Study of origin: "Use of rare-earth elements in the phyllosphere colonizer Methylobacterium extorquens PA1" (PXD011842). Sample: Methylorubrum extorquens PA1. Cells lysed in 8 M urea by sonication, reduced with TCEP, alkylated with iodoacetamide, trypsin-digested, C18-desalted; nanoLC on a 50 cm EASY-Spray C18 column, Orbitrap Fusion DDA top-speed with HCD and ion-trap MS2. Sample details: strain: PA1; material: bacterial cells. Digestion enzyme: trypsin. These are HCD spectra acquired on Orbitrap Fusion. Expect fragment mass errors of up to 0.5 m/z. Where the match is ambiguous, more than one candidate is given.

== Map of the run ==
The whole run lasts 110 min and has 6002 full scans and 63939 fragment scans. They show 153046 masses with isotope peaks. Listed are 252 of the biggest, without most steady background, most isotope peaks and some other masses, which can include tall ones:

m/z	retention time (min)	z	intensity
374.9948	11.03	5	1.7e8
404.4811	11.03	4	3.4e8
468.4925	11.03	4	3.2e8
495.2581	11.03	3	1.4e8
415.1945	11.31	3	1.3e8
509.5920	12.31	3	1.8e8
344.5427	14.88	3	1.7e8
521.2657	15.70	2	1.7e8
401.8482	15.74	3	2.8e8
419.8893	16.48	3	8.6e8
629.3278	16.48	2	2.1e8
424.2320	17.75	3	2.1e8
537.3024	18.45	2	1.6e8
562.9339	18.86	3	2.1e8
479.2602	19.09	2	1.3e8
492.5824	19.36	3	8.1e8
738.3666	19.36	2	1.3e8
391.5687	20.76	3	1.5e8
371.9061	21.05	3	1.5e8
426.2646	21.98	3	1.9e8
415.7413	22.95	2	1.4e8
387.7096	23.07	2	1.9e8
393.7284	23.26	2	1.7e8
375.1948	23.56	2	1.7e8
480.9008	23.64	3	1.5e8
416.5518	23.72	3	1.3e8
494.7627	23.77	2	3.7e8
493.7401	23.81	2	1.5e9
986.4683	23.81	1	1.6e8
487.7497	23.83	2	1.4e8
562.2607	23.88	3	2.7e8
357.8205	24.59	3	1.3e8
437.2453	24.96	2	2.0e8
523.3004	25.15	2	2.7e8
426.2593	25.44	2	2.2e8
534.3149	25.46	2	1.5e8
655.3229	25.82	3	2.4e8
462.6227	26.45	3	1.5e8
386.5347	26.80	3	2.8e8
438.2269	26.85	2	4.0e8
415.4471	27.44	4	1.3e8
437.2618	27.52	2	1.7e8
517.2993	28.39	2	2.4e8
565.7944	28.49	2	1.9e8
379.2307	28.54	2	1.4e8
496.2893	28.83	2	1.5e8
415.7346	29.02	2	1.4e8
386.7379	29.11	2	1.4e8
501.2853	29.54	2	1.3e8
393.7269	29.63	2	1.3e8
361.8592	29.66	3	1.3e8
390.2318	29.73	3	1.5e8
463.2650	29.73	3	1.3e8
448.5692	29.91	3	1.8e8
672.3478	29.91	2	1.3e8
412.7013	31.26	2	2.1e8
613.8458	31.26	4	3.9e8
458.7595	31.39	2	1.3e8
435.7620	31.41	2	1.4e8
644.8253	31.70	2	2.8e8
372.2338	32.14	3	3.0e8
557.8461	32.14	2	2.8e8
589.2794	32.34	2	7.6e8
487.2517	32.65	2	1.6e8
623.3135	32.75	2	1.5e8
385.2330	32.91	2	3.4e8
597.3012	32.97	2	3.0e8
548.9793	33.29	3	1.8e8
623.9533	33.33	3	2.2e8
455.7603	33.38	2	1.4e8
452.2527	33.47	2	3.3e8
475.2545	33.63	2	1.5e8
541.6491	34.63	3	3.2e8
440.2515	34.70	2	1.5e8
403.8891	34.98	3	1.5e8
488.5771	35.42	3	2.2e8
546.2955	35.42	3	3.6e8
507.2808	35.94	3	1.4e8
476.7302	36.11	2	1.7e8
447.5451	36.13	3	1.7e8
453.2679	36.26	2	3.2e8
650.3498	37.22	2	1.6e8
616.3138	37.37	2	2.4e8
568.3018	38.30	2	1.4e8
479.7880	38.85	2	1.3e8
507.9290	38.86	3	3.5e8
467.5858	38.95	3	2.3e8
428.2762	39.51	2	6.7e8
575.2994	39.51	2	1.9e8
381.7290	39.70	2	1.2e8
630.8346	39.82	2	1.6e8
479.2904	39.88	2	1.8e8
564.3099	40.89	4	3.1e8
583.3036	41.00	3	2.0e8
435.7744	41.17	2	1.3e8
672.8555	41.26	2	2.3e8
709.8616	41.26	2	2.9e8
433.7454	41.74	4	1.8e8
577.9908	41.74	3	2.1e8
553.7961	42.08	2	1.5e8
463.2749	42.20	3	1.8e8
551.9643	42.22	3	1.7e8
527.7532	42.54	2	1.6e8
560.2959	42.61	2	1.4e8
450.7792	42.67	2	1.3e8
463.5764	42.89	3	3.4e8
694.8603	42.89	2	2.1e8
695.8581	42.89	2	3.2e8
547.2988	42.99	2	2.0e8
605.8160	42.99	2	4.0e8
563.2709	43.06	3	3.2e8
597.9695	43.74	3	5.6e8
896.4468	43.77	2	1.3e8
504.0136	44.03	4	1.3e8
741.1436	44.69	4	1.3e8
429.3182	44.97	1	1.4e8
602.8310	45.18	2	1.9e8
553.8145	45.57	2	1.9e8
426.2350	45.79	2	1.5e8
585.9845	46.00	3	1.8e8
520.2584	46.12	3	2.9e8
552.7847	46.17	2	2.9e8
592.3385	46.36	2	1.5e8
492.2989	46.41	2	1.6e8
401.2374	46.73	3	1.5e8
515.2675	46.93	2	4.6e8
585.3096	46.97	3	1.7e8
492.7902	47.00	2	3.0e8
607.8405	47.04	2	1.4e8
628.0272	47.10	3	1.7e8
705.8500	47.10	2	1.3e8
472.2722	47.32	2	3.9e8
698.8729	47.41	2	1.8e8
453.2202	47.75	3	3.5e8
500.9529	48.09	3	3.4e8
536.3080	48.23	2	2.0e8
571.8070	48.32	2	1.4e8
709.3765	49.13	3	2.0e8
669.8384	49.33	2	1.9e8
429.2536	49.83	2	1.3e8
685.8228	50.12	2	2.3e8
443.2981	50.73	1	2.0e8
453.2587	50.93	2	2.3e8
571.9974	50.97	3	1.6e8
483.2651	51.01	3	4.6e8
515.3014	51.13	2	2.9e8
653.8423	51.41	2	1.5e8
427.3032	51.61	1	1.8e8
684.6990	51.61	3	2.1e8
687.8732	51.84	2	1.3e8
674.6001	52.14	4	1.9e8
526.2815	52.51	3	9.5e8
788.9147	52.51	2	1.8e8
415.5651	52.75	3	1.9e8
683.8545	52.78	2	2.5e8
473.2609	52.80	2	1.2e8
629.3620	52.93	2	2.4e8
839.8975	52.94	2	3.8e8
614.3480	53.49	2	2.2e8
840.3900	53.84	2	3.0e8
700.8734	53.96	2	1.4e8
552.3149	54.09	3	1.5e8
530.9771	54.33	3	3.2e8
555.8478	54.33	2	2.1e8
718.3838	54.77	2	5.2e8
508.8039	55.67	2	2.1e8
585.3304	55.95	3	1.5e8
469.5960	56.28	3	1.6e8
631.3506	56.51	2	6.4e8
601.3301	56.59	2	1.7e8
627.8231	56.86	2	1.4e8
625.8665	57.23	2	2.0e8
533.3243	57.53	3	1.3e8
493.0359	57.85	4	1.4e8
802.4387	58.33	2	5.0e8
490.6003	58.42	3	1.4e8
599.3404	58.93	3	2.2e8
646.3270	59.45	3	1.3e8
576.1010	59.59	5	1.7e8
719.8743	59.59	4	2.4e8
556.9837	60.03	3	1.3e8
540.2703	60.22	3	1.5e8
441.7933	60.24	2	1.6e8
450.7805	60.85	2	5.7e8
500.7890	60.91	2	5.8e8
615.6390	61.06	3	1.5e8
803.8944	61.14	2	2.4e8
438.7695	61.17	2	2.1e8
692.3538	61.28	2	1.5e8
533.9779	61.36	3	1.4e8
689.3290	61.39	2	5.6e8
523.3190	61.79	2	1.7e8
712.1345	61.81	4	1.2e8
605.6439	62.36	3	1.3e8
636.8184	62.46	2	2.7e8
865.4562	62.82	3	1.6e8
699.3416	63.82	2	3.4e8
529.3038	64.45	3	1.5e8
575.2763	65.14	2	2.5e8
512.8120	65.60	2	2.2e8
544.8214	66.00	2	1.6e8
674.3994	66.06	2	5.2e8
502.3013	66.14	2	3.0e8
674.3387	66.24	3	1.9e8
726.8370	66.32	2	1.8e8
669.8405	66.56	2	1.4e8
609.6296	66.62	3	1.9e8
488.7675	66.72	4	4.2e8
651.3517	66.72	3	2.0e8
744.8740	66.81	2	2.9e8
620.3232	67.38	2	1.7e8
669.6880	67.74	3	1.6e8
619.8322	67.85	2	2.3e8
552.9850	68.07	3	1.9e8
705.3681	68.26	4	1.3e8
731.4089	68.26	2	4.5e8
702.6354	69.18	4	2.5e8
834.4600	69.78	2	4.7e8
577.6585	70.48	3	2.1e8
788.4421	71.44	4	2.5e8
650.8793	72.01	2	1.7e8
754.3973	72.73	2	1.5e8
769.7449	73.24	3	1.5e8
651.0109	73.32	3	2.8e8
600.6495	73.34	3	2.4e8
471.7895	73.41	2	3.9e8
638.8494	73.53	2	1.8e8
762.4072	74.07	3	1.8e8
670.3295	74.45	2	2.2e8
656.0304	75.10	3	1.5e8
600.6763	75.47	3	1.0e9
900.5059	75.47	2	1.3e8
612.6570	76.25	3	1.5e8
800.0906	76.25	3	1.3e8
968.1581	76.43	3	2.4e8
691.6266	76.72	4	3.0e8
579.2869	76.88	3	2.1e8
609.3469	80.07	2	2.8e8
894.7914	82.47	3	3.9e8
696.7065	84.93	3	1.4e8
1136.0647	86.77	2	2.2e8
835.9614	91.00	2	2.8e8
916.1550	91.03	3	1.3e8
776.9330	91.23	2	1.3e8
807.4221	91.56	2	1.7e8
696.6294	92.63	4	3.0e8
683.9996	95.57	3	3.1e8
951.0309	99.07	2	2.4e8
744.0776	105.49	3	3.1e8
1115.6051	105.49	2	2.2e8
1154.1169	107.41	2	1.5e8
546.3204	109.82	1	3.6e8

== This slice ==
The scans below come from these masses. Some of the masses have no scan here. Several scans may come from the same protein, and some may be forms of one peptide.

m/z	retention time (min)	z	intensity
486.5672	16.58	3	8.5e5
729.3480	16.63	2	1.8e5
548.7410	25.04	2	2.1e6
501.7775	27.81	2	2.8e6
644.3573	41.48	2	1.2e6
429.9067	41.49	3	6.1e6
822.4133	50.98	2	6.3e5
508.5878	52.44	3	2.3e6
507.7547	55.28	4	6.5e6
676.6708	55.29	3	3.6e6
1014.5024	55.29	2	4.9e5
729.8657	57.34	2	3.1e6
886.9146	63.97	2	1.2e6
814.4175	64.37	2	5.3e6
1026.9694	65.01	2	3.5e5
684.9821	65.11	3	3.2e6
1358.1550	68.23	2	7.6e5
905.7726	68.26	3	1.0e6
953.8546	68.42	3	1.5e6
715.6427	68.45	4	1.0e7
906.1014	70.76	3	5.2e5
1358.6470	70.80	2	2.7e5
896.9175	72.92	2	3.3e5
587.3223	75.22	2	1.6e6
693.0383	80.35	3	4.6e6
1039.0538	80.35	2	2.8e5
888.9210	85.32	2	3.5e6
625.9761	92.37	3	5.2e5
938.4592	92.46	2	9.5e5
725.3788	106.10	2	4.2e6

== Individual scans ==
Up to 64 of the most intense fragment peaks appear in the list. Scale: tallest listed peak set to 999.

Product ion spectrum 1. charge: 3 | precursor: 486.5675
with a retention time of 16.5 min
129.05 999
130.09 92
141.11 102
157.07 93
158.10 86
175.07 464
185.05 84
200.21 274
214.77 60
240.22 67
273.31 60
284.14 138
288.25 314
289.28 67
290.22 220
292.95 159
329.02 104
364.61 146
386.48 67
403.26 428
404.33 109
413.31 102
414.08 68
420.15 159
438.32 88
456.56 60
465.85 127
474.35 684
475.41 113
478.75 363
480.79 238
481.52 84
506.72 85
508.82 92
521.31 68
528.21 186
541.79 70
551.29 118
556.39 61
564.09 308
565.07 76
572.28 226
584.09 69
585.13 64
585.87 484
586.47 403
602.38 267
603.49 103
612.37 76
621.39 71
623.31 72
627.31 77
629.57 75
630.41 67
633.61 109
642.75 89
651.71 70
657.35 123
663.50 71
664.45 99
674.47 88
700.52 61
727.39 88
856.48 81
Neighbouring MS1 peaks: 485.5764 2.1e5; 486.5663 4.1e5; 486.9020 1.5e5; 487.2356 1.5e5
Fragment assignments:
  175.07 y1
  290.22 y2
  403.26 y3
  474.35 y4
  602.38 y5
  200.21 b2
  612.37 b6
  727.39 b7
  856.48 b8
  528.21 b10²⁺
  480.79 parent-H2O³⁺
  404.33 y3 iso1
  475.41 y4 iso1
  603.49 y5 iso1
Likeliest peptide: AKPADEDEQAIDR - secure
Source protein: Uncharacterized protein (KEC54_23535, A0A1P8QP89, Methylorubrum extorquens)

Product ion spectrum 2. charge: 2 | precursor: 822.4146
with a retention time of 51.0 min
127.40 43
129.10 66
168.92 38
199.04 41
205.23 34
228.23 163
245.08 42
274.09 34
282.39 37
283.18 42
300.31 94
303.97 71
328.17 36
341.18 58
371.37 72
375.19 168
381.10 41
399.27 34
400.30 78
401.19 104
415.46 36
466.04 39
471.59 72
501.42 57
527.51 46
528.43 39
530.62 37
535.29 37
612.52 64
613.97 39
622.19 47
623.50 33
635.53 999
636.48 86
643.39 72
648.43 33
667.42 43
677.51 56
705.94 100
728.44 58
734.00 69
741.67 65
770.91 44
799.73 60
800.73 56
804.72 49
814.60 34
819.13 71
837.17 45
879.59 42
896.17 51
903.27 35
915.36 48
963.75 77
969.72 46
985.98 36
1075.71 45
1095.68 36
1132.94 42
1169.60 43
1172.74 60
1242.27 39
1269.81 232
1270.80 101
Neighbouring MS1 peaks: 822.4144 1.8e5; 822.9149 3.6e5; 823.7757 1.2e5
Fragment assignments:
  400.30 y4
  501.42 y5
  648.43 y6
  1075.71 y10
  1172.74 y11
  1269.81 y12
  635.53 y12²⁺
  228.23 b3
  375.19 b4
  879.59 b9-H2O
  1270.80 y12 iso1
Likeliest peptide: VAGM[+15.9949]PPEAQVFTGPAR - probable
Source protein: Dihydroxy-acid dehydratase (ilvD, A0A1P8QVI2, Methylorubrum extorquens)

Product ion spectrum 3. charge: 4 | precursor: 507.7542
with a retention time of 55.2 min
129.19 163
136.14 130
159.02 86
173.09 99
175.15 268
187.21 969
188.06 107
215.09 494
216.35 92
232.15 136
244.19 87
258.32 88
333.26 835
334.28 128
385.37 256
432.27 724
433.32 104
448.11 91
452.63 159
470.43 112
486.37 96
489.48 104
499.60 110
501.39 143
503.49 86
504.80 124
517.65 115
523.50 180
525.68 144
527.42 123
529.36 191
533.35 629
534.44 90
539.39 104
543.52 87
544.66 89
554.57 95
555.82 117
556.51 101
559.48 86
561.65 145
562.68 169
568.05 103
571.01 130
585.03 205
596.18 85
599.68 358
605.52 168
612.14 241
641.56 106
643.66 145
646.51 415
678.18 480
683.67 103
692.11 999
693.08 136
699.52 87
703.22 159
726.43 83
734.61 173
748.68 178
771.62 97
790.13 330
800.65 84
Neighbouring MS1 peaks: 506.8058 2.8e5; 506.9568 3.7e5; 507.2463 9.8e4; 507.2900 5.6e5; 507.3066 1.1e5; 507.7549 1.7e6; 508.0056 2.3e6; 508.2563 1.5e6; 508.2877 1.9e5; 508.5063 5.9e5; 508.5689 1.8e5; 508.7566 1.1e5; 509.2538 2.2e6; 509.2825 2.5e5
Fragment assignments:
  175.15 y1
  232.15 y2
  333.26 y3
  432.27 y4
  533.35 y5
  646.51 y6
  215.09 b2
  554.57 b10²⁺
  692.11 b12²⁺
  748.68 b13²⁺
  790.13 b14-H2O²⁺
  187.21 a2
  136.14 imm Y
  433.32 y4 iso1
  534.44 y5 iso1
Likeliest peptide: TLLDHGYLHGDC[+57.0215]LTVTGR - secure
Source protein: Dihydroxy-acid dehydratase (ilvD, A0A1P8QVI2, Methylorubrum extorquens)

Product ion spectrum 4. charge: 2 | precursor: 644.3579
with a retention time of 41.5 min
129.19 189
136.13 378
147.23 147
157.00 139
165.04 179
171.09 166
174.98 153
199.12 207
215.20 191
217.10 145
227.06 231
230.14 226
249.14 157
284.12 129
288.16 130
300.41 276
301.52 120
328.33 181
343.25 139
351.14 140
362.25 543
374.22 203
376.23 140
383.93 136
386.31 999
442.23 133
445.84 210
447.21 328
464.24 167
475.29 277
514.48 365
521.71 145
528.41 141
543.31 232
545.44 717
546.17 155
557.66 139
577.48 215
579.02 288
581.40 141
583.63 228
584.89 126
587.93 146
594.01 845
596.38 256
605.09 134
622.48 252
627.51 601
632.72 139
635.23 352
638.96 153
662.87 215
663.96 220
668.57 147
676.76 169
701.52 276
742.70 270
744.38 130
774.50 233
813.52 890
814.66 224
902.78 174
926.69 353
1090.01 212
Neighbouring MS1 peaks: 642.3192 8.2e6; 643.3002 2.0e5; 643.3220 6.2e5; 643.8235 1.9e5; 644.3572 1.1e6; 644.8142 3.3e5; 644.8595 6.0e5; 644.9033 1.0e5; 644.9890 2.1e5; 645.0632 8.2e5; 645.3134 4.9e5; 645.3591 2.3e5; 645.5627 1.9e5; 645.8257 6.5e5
Fragment assignments:
  386.31 y4
  514.48 y5
  627.51 y6
  813.52 y8
  926.69 y9
  545.44 y10²⁺
  594.01 y11²⁺
  199.12 b2
  362.25 b3
  475.29 b4
  774.50 b7
  215.20 y2-NH3
  528.41 b5-H2O
  635.23 parent-H2O²⁺
  136.13 imm Y
  814.66 y8 iso1
Likeliest peptide: TPYIADLKPGGR - secure
Source protein: Dihydroxy-acid dehydratase (ilvD, A0A1P8QVI2, Methylorubrum extorquens)

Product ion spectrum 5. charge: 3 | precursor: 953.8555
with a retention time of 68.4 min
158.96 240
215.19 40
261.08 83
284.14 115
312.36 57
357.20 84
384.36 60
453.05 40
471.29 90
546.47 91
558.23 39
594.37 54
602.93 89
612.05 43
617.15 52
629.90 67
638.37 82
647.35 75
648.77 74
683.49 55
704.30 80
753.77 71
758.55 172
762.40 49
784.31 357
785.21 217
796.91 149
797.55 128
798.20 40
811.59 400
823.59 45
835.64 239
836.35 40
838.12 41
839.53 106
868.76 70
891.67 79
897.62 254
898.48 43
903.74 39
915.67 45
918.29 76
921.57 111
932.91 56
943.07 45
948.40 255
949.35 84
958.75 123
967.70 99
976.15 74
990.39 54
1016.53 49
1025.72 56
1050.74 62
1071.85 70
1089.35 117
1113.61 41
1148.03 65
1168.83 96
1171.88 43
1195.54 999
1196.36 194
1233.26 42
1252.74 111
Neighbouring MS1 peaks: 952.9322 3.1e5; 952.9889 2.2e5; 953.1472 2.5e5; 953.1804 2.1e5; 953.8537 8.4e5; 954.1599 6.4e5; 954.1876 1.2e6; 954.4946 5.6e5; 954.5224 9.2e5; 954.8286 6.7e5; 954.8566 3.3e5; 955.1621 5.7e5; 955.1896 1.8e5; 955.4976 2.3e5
Fragment assignments:
  758.55 y8
  958.75 y10
  1071.85 y11
  1168.83 y12
  868.76 y17²⁺
  918.29 y18²⁺
  967.70 y19²⁺
  1089.35 y21²⁺
  1195.54 y23²⁺
  797.55 y23³⁺
  897.62 y25³⁺
  357.20 b3
  471.29 b4
  683.49 b6
  811.59 b7
  839.53 y9-H2O or b24³⁺
  158.96 imm W
Likeliest peptide: VAWNPDQDVVRPADKPITVTGGVVGLR - probable
Source protein: Dihydroxy-acid dehydratase (ilvD, A0A1P8QVI2, Methylorubrum extorquens)

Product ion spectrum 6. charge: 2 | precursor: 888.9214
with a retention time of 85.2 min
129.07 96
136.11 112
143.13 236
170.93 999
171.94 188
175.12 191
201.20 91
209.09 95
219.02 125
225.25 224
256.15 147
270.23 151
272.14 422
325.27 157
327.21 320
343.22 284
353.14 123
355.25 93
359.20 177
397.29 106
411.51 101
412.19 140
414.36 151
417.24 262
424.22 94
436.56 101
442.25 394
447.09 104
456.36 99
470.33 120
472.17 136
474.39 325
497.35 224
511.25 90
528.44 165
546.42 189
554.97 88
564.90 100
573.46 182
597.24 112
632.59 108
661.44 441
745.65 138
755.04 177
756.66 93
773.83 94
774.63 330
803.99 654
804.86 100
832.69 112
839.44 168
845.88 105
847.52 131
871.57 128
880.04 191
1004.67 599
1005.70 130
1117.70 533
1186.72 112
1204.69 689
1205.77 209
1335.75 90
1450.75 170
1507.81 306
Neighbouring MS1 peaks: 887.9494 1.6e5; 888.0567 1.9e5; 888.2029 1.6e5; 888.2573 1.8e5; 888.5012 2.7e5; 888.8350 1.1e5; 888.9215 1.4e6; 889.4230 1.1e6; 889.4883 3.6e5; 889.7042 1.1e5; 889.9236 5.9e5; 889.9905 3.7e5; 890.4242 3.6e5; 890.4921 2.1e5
Fragment assignments:
  175.12 y1
  417.24 y3
  546.42 y4
  661.44 y5
  774.63 y6
  1004.67 y8
  1117.70 y9
  1204.69 y10
  1335.75 y11
  1450.75 y12
  1507.81 y13
  803.99 y14²⁺
  839.44 y15²⁺
  170.93 b2
  270.23 b3
  327.21 b4
  442.25 b5
  573.46 b6
  528.44 y4-H2O
  871.57 y7-H2O
  1186.72 y10-H2O
  424.22 b5-H2O
  143.13 a2
  414.36 a5
  880.04 parent-H2O²⁺
  1005.70 y8 iso1
  1205.77 y10 iso1
Likeliest peptide: VAVGDMSLDDLDELER - secure
Source protein: Dihydroxy-acid dehydratase (ilvD, A0A1P8QVI2, Methylorubrum extorquens)

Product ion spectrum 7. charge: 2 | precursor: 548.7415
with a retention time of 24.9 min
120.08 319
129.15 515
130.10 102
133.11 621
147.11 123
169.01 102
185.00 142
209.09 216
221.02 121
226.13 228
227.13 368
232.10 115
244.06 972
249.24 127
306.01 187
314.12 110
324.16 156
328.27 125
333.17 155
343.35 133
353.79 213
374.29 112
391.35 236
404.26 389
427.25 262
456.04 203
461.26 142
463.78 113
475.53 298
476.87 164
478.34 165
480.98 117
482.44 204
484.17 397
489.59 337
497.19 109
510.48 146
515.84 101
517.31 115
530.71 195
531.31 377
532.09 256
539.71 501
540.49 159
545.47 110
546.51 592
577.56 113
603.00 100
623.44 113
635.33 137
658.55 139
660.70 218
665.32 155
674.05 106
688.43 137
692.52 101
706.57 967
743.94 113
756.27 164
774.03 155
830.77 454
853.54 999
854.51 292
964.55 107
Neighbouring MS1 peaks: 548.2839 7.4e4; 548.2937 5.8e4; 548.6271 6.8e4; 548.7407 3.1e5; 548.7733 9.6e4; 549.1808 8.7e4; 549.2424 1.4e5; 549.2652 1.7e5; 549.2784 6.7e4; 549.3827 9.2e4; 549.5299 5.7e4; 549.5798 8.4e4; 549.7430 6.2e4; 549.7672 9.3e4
Fragment assignments:
  147.11 y1
  333.17 y3
  404.26 y4
  475.53 y5
  546.51 y6
  706.57 y7
  353.79 y7²⁺
  853.54 y8
  244.06 b2
  391.35 b3
  129.15 y1-H2O
  688.43 y7-H2O
  964.55 y9-NH3
  226.13 b2-H2O
  227.13 b2-NH3
  374.29 b3-NH3
  539.71 parent-H2O²⁺
  120.08 imm F
  854.51 y8 iso1
Likeliest peptide: DQFC[+57.0215]AAAGEK - secure
Source protein: Dihydroxy-acid dehydratase (ilvD, A0A1P8QVI2, Methylorubrum extorquens)

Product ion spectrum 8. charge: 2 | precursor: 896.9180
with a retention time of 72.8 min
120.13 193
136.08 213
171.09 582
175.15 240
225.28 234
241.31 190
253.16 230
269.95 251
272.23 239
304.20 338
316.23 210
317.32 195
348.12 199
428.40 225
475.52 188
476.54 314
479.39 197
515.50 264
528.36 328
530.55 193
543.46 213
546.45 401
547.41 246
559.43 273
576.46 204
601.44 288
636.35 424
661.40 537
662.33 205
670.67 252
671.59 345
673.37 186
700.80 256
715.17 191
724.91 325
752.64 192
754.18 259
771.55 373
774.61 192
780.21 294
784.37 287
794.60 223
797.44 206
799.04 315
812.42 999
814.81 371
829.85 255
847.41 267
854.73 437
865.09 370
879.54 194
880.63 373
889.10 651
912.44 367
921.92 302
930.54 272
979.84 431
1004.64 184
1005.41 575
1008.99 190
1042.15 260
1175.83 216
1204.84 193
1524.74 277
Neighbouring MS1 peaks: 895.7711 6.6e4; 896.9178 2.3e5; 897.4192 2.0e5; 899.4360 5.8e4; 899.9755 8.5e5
Against scan 6, this peptide measures about 15.99 Da heavier. The peaks in common include scan 6's b2, y1, y4, y5, y6, y8 and y10. Moved by the same mass, divided by the ion's charge: that scan's y15²⁺ to 847.41.
Fragment assignments:
  175.15 y1
  304.20 y2
  546.45 y4
  661.40 y5
  774.61 y6
  1004.64 y8
  559.43 y9²⁺
  1204.84 y10
  847.41 y15²⁺
  171.09 b2
  662.33 y5 iso1
Likeliest peptide: VAVGDM[+15.9949]SLDDLDELER - secure
Source protein: Dihydroxy-acid dehydratase (ilvD, A0A1P8QVI2, Methylorubrum extorquens)

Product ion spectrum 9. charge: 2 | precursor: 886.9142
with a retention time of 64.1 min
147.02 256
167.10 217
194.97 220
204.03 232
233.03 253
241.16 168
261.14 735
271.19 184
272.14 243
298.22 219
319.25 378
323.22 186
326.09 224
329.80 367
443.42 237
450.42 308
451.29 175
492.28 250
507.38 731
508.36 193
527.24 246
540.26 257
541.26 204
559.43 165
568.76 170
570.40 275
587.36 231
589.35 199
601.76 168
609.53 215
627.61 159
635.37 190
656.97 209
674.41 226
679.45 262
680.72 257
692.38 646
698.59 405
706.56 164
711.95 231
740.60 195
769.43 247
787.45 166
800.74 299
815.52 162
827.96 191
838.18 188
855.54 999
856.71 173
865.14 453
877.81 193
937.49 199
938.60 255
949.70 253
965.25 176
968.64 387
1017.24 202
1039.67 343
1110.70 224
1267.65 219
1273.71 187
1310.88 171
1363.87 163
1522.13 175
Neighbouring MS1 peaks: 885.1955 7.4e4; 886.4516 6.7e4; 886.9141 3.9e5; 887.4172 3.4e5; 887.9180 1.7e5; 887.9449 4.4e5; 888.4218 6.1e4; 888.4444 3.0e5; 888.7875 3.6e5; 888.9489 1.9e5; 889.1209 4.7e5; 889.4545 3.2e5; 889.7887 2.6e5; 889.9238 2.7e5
Fragment assignments:
  147.02 y1
  319.25 y3
  450.42 y4
  507.38 y5
  635.37 y6
  692.38 y7
  855.54 y8
  968.64 y9
  1039.67 y10
  1110.70 y11
  656.97 y13²⁺
  261.14 b2
  674.41 y7-H2O
  443.42 b4-H2O
  787.45 b8-H2O
  706.56 a7
  508.36 y5 iso1
  856.71 y8 iso1
Likeliest peptide: EMLSTTAALYGQGMGDK - secure
Source protein: Dihydroxy-acid dehydratase (ilvD, A0A1P8QVI2, Methylorubrum extorquens)

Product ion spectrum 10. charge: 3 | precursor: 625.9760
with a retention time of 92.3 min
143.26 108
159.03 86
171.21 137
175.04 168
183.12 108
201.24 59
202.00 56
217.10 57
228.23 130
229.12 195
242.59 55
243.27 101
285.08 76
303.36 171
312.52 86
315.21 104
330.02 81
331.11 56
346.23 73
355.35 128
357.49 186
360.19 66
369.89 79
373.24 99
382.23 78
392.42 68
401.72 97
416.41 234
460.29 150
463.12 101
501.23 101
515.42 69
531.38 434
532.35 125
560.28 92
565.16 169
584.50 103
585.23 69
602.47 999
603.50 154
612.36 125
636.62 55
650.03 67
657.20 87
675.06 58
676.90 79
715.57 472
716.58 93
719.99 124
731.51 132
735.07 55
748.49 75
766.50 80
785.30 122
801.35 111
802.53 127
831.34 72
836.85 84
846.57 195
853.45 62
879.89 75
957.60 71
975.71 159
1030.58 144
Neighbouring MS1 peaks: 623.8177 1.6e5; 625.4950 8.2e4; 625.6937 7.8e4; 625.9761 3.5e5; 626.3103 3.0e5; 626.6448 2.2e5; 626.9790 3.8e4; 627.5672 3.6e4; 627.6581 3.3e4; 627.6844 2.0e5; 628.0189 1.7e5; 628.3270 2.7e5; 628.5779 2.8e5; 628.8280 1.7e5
Fragment assignments:
  303.36 y2
  416.41 y3
  531.38 y4
  602.47 y5
  715.57 y6
  846.57 y7
  975.71 y8
  731.51 b7
  802.53 b8
  401.72 b8²⁺
  1030.58 b10
  957.60 y8-H2O
  584.50 y5-H2O or b6-H2O
  532.35 y4 iso1
  603.50 y5 iso1
  716.58 y6 iso1
Likeliest peptide: ETGISNEAVEMLADLQR - secure
Source protein: Uncharacterized protein (KEC54_23535, A0A1P8QP89, Methylorubrum extorquens)

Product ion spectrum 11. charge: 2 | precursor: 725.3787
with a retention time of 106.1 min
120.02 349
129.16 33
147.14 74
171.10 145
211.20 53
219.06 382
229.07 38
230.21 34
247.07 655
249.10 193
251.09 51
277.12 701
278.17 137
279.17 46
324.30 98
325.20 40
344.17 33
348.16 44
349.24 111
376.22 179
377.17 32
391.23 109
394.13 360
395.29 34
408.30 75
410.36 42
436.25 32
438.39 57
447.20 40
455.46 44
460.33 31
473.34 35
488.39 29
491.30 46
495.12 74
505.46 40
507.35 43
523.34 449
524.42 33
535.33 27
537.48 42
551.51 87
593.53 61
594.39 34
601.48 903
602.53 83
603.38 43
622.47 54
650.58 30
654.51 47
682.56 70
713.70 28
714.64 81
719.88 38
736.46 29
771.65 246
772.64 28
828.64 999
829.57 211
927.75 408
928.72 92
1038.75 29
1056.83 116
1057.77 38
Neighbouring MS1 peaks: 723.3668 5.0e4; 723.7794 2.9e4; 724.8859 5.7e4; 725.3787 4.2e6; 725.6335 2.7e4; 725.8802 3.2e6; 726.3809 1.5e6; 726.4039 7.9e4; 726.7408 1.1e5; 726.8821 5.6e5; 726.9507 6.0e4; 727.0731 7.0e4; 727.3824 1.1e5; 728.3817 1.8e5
Fragment assignments:
  147.14 y1
  391.23 y3
  601.48 y5
  714.64 y6
  771.65 y7
  828.64 y8
  927.75 y9
  1056.83 y10
  247.07 b2
  394.13 b3
  523.34 b4
  622.47 b5
  736.46 b7
  129.16 y1-H2O
  1038.75 y10-H2O
  229.07 b2-H2O
  376.22 b3-H2O
  505.46 b4-H2O
  219.06 a2
  120.02 imm F
  377.17 b3-H2O iso1
  395.29 b3 iso1
  524.42 b4 iso1
  602.53 y5 iso1
  772.64 y7 iso1
  829.57 y8 iso1
  928.72 y9 iso1
  1057.77 y10 iso1
Likeliest peptide: DMFEVGGIPLLMK - secure
Source protein: Dihydroxy-acid dehydratase (ilvD, A0A1P8QVI2, Methylorubrum extorquens)

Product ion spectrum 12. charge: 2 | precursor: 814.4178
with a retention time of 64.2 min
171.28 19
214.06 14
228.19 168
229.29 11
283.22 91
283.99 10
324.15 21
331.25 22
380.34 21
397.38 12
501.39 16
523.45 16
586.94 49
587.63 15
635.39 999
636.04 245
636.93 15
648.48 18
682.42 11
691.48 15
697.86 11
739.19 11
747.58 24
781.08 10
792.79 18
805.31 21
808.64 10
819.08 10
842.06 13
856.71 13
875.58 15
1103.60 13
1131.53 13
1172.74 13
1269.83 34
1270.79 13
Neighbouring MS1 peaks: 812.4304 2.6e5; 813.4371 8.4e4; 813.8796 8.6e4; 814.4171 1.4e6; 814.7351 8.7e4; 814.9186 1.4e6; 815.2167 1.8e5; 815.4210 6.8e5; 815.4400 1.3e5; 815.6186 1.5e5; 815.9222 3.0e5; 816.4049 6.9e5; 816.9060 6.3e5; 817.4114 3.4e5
Compared with scan 2, this peptide measures about 15.99 Da lighter. The peaks in common include that scan's b3, y5, y6, y12 and y12²⁺.
Fragment assignments:
  501.39 y5
  648.48 y6
  747.58 y7
  586.94 y11²⁺
  1269.83 y12
  635.39 y12²⁺
  228.19 b3
  331.25 a4
  1270.79 y12 iso1
Likeliest peptide: VAGMPPEAQVFTGPAR - secure
Source protein: Dihydroxy-acid dehydratase (ilvD, A0A1P8QVI2, Methylorubrum extorquens)

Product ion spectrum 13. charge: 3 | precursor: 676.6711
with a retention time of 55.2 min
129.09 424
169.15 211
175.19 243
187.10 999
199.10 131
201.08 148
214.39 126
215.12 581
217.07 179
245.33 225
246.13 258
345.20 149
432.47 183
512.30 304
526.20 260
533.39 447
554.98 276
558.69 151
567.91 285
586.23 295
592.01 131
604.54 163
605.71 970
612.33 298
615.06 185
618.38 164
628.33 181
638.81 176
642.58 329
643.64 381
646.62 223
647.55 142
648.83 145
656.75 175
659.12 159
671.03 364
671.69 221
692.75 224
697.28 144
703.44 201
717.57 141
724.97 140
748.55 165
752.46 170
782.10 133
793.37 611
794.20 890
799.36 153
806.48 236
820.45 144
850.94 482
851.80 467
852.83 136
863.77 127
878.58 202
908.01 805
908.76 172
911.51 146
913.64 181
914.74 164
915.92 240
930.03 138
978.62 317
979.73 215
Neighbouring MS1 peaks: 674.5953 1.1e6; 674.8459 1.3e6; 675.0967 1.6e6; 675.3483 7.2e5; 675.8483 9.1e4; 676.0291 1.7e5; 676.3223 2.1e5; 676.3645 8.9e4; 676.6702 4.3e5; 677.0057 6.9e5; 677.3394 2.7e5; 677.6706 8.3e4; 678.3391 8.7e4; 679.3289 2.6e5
The same neutral mass as scan 3, in a different charge state and at about the same time. The peaks in common include scan 3's b2, b13²⁺, y1 and y5.
Fragment assignments:
  175.19 y1
  533.39 y5
  806.48 y7
  978.62 y9
  615.06 y11²⁺
  724.97 y13²⁺
  793.37 y14²⁺
  850.94 y15²⁺
  605.71 y16³⁺
  215.12 b2
  913.64 b8
  748.55 b13²⁺
  187.10 a2
  671.03 parent-H2O³⁺
  979.73 y9 iso1
Likeliest peptide: TLLDHGYLHGDC[+57.0215]LTVTGR - secure
Source protein: Dihydroxy-acid dehydratase (ilvD, A0A1P8QVI2, Methylorubrum extorquens)

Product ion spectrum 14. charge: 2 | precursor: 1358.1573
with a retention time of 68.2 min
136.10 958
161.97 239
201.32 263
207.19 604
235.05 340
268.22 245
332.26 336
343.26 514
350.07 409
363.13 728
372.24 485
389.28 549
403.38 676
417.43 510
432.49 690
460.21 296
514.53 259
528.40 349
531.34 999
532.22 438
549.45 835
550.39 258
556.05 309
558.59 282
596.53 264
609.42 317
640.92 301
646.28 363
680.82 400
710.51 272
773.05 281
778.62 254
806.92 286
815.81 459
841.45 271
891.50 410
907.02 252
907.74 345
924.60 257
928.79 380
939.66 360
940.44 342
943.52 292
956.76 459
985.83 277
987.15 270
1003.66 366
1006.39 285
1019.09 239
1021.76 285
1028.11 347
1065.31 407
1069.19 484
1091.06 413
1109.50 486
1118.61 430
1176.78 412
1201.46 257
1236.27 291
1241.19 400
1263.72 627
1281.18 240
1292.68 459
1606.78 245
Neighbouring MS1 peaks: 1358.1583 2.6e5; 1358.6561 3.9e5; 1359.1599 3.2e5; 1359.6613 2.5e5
Fragment assignments:
  924.60 y8
  1109.50 y11
  1263.72 y13
  1241.19 y26²⁺
  235.05 b2
  363.13 b3
  549.45 b5
  1606.78 b17
  1292.68 b27²⁺
  531.34 b5-H2O
  207.19 a2
  532.22 b5-H2O iso1
  550.39 b5 iso1
Likeliest peptide: YAQSVGPAVNGAVTHPGGAGETNVYADI - probable
Source protein: Dihydroxy-acid dehydratase (ilvD, A0A1P8QVI2, Methylorubrum extorquens)

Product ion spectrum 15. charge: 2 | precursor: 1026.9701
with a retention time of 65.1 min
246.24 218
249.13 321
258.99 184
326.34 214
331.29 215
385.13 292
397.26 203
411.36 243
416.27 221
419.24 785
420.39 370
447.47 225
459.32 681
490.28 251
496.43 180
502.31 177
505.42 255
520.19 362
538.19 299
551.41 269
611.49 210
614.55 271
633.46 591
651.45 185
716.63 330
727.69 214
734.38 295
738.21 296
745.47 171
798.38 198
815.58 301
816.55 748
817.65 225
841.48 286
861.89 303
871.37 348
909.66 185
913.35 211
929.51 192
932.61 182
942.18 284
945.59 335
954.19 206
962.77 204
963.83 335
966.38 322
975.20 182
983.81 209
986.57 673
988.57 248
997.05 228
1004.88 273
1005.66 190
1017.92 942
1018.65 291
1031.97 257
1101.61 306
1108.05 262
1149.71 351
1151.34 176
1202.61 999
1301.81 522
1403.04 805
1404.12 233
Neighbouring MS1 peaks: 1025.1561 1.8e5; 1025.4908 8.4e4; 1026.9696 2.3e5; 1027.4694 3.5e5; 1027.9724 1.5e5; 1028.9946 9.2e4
Fragment assignments:
  614.55 y6
  745.47 y7
  816.55 y8
  929.51 y9
  986.57 y10
  1101.61 y11
  551.41 y11²⁺
  1202.61 y12
  1301.81 y13
  1403.04 y14
  962.77 y18²⁺
  538.19 b4
  651.45 b5
  798.38 y8-H2O
  419.24 b3-H2O
  520.19 b4-H2O
  633.46 b5-H2O
  734.38 b6-H2O
  249.13 a2
  1017.92 parent-H2O²⁺
  817.65 y8 iso1
  1404.12 y14 iso1
Likeliest peptide: EFC[+57.0215]TITVTDGIAMGHGGMR - secure
Source protein: Dihydroxy-acid dehydratase (ilvD, A0A1P8QVI2, Methylorubrum extorquens)

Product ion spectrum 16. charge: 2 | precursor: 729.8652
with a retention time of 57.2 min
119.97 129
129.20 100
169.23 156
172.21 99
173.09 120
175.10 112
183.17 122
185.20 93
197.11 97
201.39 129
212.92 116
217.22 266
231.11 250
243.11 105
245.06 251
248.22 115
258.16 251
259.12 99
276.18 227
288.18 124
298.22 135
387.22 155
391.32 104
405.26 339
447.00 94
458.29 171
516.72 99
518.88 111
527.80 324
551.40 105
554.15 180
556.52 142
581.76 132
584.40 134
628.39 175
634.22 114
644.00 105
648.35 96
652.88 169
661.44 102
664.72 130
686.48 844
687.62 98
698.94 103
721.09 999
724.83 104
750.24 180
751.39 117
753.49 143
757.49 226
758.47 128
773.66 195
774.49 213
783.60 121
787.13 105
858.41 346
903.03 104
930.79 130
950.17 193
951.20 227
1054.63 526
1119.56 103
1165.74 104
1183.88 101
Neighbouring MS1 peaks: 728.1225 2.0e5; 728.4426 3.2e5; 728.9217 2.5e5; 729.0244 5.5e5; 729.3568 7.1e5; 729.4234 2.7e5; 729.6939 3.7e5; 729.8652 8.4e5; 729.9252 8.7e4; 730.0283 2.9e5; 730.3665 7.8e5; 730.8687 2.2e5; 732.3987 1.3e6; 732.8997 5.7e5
Fragment assignments:
  175.10 y1
  686.48 y6
  757.49 y7
  858.41 y8
  1054.63 y10
  527.80 y10²⁺
  276.18 b2
  405.26 b3
  258.16 b2-H2O
  387.22 b3-H2O
  584.40 b5-NH3
  248.22 a2
  721.09 parent-H2O²⁺
  687.62 y6 iso1
  758.47 y7 iso1
Likeliest peptide: QFEPVTAPGLEDR - secure
Source protein: Uncharacterized protein (KEC54_23535, A0A1P8QP89, Methylorubrum extorquens)

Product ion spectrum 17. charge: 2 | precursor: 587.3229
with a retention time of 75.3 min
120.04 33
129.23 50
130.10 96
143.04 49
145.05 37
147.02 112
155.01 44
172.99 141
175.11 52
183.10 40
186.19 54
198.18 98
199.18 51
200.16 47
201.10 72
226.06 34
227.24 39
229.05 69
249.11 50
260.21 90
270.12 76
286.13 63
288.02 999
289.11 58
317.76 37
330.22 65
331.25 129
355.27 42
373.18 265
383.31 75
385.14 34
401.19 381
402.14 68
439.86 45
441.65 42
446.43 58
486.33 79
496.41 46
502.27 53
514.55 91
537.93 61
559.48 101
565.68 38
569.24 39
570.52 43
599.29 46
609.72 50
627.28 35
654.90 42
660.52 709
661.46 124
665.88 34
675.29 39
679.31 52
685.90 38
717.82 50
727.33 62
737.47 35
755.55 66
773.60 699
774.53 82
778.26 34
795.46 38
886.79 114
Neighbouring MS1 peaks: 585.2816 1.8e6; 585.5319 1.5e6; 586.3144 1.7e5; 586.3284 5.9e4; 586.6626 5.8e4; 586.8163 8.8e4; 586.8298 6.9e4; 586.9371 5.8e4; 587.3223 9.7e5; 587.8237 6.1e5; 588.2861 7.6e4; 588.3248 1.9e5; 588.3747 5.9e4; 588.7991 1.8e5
Fragment assignments:
  147.02 y1
  331.25 y3
  446.43 y4
  559.48 y5
  660.52 y6
  773.60 y7
  886.79 y8
  172.99 b2
  288.02 b3
  401.19 b4
  130.10 y1-NH3
  755.55 y7-H2O
  155.01 b2-H2O
  270.12 b3-H2O
  383.31 b4-H2O
  496.41 b5-H2O
  145.05 a2
  373.18 a4
  260.21 y2 or a3
  402.14 b4 iso1
  661.46 y6 iso1
  774.53 y7 iso1
Likeliest peptide: DGDIITLDAIK - secure
Source protein: Dihydroxy-acid dehydratase (ilvD, A0A1P8QVI2, Methylorubrum extorquens)

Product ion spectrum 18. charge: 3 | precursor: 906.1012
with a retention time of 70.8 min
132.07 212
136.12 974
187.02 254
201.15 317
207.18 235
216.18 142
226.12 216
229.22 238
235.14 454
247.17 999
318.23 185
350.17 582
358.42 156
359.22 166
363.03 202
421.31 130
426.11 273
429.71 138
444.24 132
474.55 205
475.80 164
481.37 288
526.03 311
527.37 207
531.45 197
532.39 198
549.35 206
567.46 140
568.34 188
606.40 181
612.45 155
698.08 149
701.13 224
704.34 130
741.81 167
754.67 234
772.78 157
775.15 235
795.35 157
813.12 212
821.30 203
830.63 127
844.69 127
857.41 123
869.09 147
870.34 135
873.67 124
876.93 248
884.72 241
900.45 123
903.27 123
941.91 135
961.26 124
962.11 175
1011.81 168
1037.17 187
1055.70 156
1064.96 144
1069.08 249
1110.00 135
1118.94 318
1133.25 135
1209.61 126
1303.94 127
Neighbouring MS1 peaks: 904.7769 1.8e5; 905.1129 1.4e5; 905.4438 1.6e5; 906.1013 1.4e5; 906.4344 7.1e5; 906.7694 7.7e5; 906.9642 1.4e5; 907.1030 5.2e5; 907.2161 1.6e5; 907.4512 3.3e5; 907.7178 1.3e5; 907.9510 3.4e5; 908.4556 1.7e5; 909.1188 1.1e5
Against scan 14, this peptide measures about 0.98 Da heavier. The peaks in common include that scan's b2, b3 and b5.
Fragment assignments:
  132.07 y1
  247.17 y2
  318.23 y3
  481.37 y4
  795.35 y7
  701.13 y14²⁺
  235.14 b2
  363.03 b3
  549.35 b5
  606.40 b6
  873.67 b9
  1069.08 b23²⁺
  1118.94 b24²⁺
  229.22 y2-H2O
  207.18 a2
  900.45 parent-H2O³⁺
  136.12 imm Y
Likeliest peptide: YAQSVGPAVN[+0.9840]GAVTHPGGAGETNVYADI - probable
Source protein: Dihydroxy-acid dehydratase (ilvD, A0A1P8QVI2, Methylorubrum extorquens)

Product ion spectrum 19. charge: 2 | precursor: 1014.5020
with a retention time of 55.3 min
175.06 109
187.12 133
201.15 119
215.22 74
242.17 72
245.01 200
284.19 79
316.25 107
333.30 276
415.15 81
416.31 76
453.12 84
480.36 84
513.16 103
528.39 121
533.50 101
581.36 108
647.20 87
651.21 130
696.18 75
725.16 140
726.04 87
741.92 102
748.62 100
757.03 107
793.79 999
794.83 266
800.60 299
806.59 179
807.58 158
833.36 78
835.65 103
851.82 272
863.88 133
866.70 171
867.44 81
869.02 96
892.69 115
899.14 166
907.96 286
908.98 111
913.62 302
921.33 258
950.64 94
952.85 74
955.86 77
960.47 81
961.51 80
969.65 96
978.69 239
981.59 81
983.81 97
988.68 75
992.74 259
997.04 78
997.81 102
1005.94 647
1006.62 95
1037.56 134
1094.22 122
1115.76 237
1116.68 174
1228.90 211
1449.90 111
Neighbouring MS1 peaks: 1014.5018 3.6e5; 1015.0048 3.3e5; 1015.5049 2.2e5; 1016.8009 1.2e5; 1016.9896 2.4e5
Same neutral mass as scan 3, at another charge and at about the same time. The peaks in common include scan 3's y1, y3 and y5.
Fragment assignments:
  175.06 y1
  333.30 y3
  533.50 y5
  806.59 y7
  978.69 y9
  1115.76 y10
  1228.90 y11
  725.16 y13²⁺
  793.79 y14²⁺
  800.60 b7
  913.62 b8
  316.25 y3-NH3
  187.12 a2
  1005.94 parent-H2O²⁺
  1116.68 y10 iso1
Likeliest peptide: TLLDHGYLHGDC[+57.0215]LTVTGR - secure
Source protein: Dihydroxy-acid dehydratase (ilvD, A0A1P8QVI2, Methylorubrum extorquens)

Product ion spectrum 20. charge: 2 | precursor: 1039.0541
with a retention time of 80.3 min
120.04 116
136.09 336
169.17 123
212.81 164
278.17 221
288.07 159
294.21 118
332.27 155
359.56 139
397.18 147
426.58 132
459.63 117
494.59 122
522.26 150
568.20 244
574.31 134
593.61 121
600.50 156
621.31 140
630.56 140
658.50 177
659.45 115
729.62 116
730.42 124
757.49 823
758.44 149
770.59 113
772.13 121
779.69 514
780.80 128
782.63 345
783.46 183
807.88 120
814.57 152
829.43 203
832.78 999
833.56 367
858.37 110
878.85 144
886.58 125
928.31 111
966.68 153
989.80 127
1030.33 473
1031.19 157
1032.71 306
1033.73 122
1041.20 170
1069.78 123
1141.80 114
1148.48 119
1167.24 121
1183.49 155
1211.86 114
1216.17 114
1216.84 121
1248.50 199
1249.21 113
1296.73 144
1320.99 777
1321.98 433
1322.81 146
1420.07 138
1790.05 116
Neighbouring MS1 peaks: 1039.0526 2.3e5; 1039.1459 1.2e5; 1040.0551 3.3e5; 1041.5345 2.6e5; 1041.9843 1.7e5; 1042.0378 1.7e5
Fragment assignments:
  782.63 y8
  966.68 y10
  1320.99 y14
  1420.07 y15
  807.88 y17²⁺
  658.50 b6
  757.49 b7
  814.57 b8
  1790.05 b19
  928.31 y19-H2O²⁺
  630.56 a6
  729.62 a7
  1030.33 parent-H2O²⁺
  120.04 imm F
  758.44 b7 iso1
  783.46 y8 iso1
  1321.98 y14 iso1
Likeliest peptide: GFC[+57.0215]VGHVGPEAAIGGPIGLLR - probable
Source protein: Dihydroxy-acid dehydratase (ilvD, A0A1P8QVI2, Methylorubrum extorquens)

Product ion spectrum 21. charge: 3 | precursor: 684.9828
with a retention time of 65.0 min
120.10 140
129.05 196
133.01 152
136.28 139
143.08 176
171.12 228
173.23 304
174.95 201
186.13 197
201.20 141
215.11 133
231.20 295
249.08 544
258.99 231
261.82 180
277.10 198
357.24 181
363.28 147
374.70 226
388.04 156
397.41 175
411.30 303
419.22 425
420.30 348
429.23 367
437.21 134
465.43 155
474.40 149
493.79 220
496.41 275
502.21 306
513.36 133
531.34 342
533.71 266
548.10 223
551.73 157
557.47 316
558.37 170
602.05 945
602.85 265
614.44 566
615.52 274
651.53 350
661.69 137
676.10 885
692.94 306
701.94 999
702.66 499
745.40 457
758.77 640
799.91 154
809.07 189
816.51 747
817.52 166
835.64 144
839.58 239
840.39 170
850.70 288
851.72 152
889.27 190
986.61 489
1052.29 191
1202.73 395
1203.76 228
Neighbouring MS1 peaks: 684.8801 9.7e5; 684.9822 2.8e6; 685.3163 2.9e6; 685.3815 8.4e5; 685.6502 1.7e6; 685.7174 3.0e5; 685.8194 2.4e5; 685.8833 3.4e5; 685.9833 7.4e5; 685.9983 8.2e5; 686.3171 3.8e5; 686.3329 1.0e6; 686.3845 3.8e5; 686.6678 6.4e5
Same neutral mass as scan 15, at another charge and at about the same time. Shared peaks include that scan's y6, y7, y8, y10, y11²⁺ and y12.
Fragment assignments:
  363.28 y3
  420.30 y4
  557.47 y5
  614.44 y6
  745.40 y7
  816.51 y8
  465.43 y9²⁺
  986.61 y10
  493.79 y10²⁺
  551.73 y11²⁺
  1202.73 y12
  602.05 y12²⁺
  651.53 y13²⁺
  701.94 y14²⁺
  758.77 y15²⁺
  809.07 y16²⁺
  889.27 y17²⁺
  437.21 b3
  419.22 b3-H2O
  120.10 imm F
  615.52 y6 iso1
  1203.76 y12 iso1
Likeliest peptide: EFC[+57.0215]TITVTDGIAMGHGGMR - secure
Source protein: Dihydroxy-acid dehydratase (ilvD, A0A1P8QVI2, Methylorubrum extorquens)

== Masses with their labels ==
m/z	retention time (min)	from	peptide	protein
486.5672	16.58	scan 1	AKPADEDEQAIDR	Uncharacterized protein (A0A1P8QP89)
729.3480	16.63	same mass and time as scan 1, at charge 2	AKPADEDEQAIDR	Uncharacterized protein (A0A1P8QP89)
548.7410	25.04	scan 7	DQFC[+57.0215]AAAGEK	ilvD
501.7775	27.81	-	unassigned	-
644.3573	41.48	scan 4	TPYIADLKPGGR	ilvD
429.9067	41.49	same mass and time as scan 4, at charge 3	TPYIADLKPGGR	ilvD
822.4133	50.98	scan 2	VAGM[+15.9949]PPEAQVFTGPAR	ilvD
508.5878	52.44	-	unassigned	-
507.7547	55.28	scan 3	TLLDHGYLHGDC[+57.0215]LTVTGR	ilvD
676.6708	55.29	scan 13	TLLDHGYLHGDC[+57.0215]LTVTGR	ilvD
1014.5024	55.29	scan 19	TLLDHGYLHGDC[+57.0215]LTVTGR	ilvD
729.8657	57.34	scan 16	QFEPVTAPGLEDR	Uncharacterized protein (A0A1P8QP89)
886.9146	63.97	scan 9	EMLSTTAALYGQGMGDK	ilvD
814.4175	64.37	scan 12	VAGMPPEAQVFTGPAR	ilvD
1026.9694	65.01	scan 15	EFC[+57.0215]TITVTDGIAMGHGGMR	ilvD
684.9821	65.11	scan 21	EFC[+57.0215]TITVTDGIAMGHGGMR	ilvD
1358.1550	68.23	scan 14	YAQSVGPAVNGAVTHPGGAGETNVYADI	ilvD
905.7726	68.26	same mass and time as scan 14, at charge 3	YAQSVGPAVNGAVTHPGGAGETNVYADI	ilvD
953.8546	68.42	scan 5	VAWNPDQDVVRPADKPITVTGGVVGLR	ilvD
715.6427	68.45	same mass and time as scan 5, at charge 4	VAWNPDQDVVRPADKPITVTGGVVGLR	ilvD
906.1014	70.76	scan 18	YAQSVGPAVN[+0.9840]GAVTHPGGAGETNVYADI	ilvD
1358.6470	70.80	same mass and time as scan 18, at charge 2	YAQSVGPAVN[+0.9840]GAVTHPGGAGETNVYADI	ilvD
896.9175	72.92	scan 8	VAVGDM[+15.9949]SLDDLDELER	ilvD
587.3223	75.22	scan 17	DGDIITLDAIK	ilvD
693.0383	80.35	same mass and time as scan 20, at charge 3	GFC[+57.0215]VGHVGPEAAIGGPIGLLR	ilvD
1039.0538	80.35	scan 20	GFC[+57.0215]VGHVGPEAAIGGPIGLLR	ilvD
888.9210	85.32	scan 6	VAVGDMSLDDLDELER	ilvD
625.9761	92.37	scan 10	ETGISNEAVEMLADLQR	Uncharacterized protein (A0A1P8QP89)
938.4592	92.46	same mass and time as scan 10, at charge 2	ETGISNEAVEMLADLQR	Uncharacterized protein (A0A1P8QP89)
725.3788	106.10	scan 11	DMFEVGGIPLLMK	ilvD

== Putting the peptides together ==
- Scans 1, 10 and 16: 3 peptides of Uncharacterized protein (KEC54_23535, A0A1P8QP89, Methylorubrum extorquens). These scans cover residues 2-14, 89-101 and 108-124 of its 129 residues.
- Scans 2, 3, 4, 5, 6, 7, 8, 9, 11, 12, 13, 14, 15, 17, 18, 19, 20 and 21: 12 peptides of Dihydroxy-acid dehydratase (ilvD, A0A1P8QVI2, Methylorubrum extorquens). These scans cover residues 80-98, 177-192, 235-244, 307-318, 323-353, 362-388, 400-415, 453-469, 484-515 and 549-576 of its 576 residues.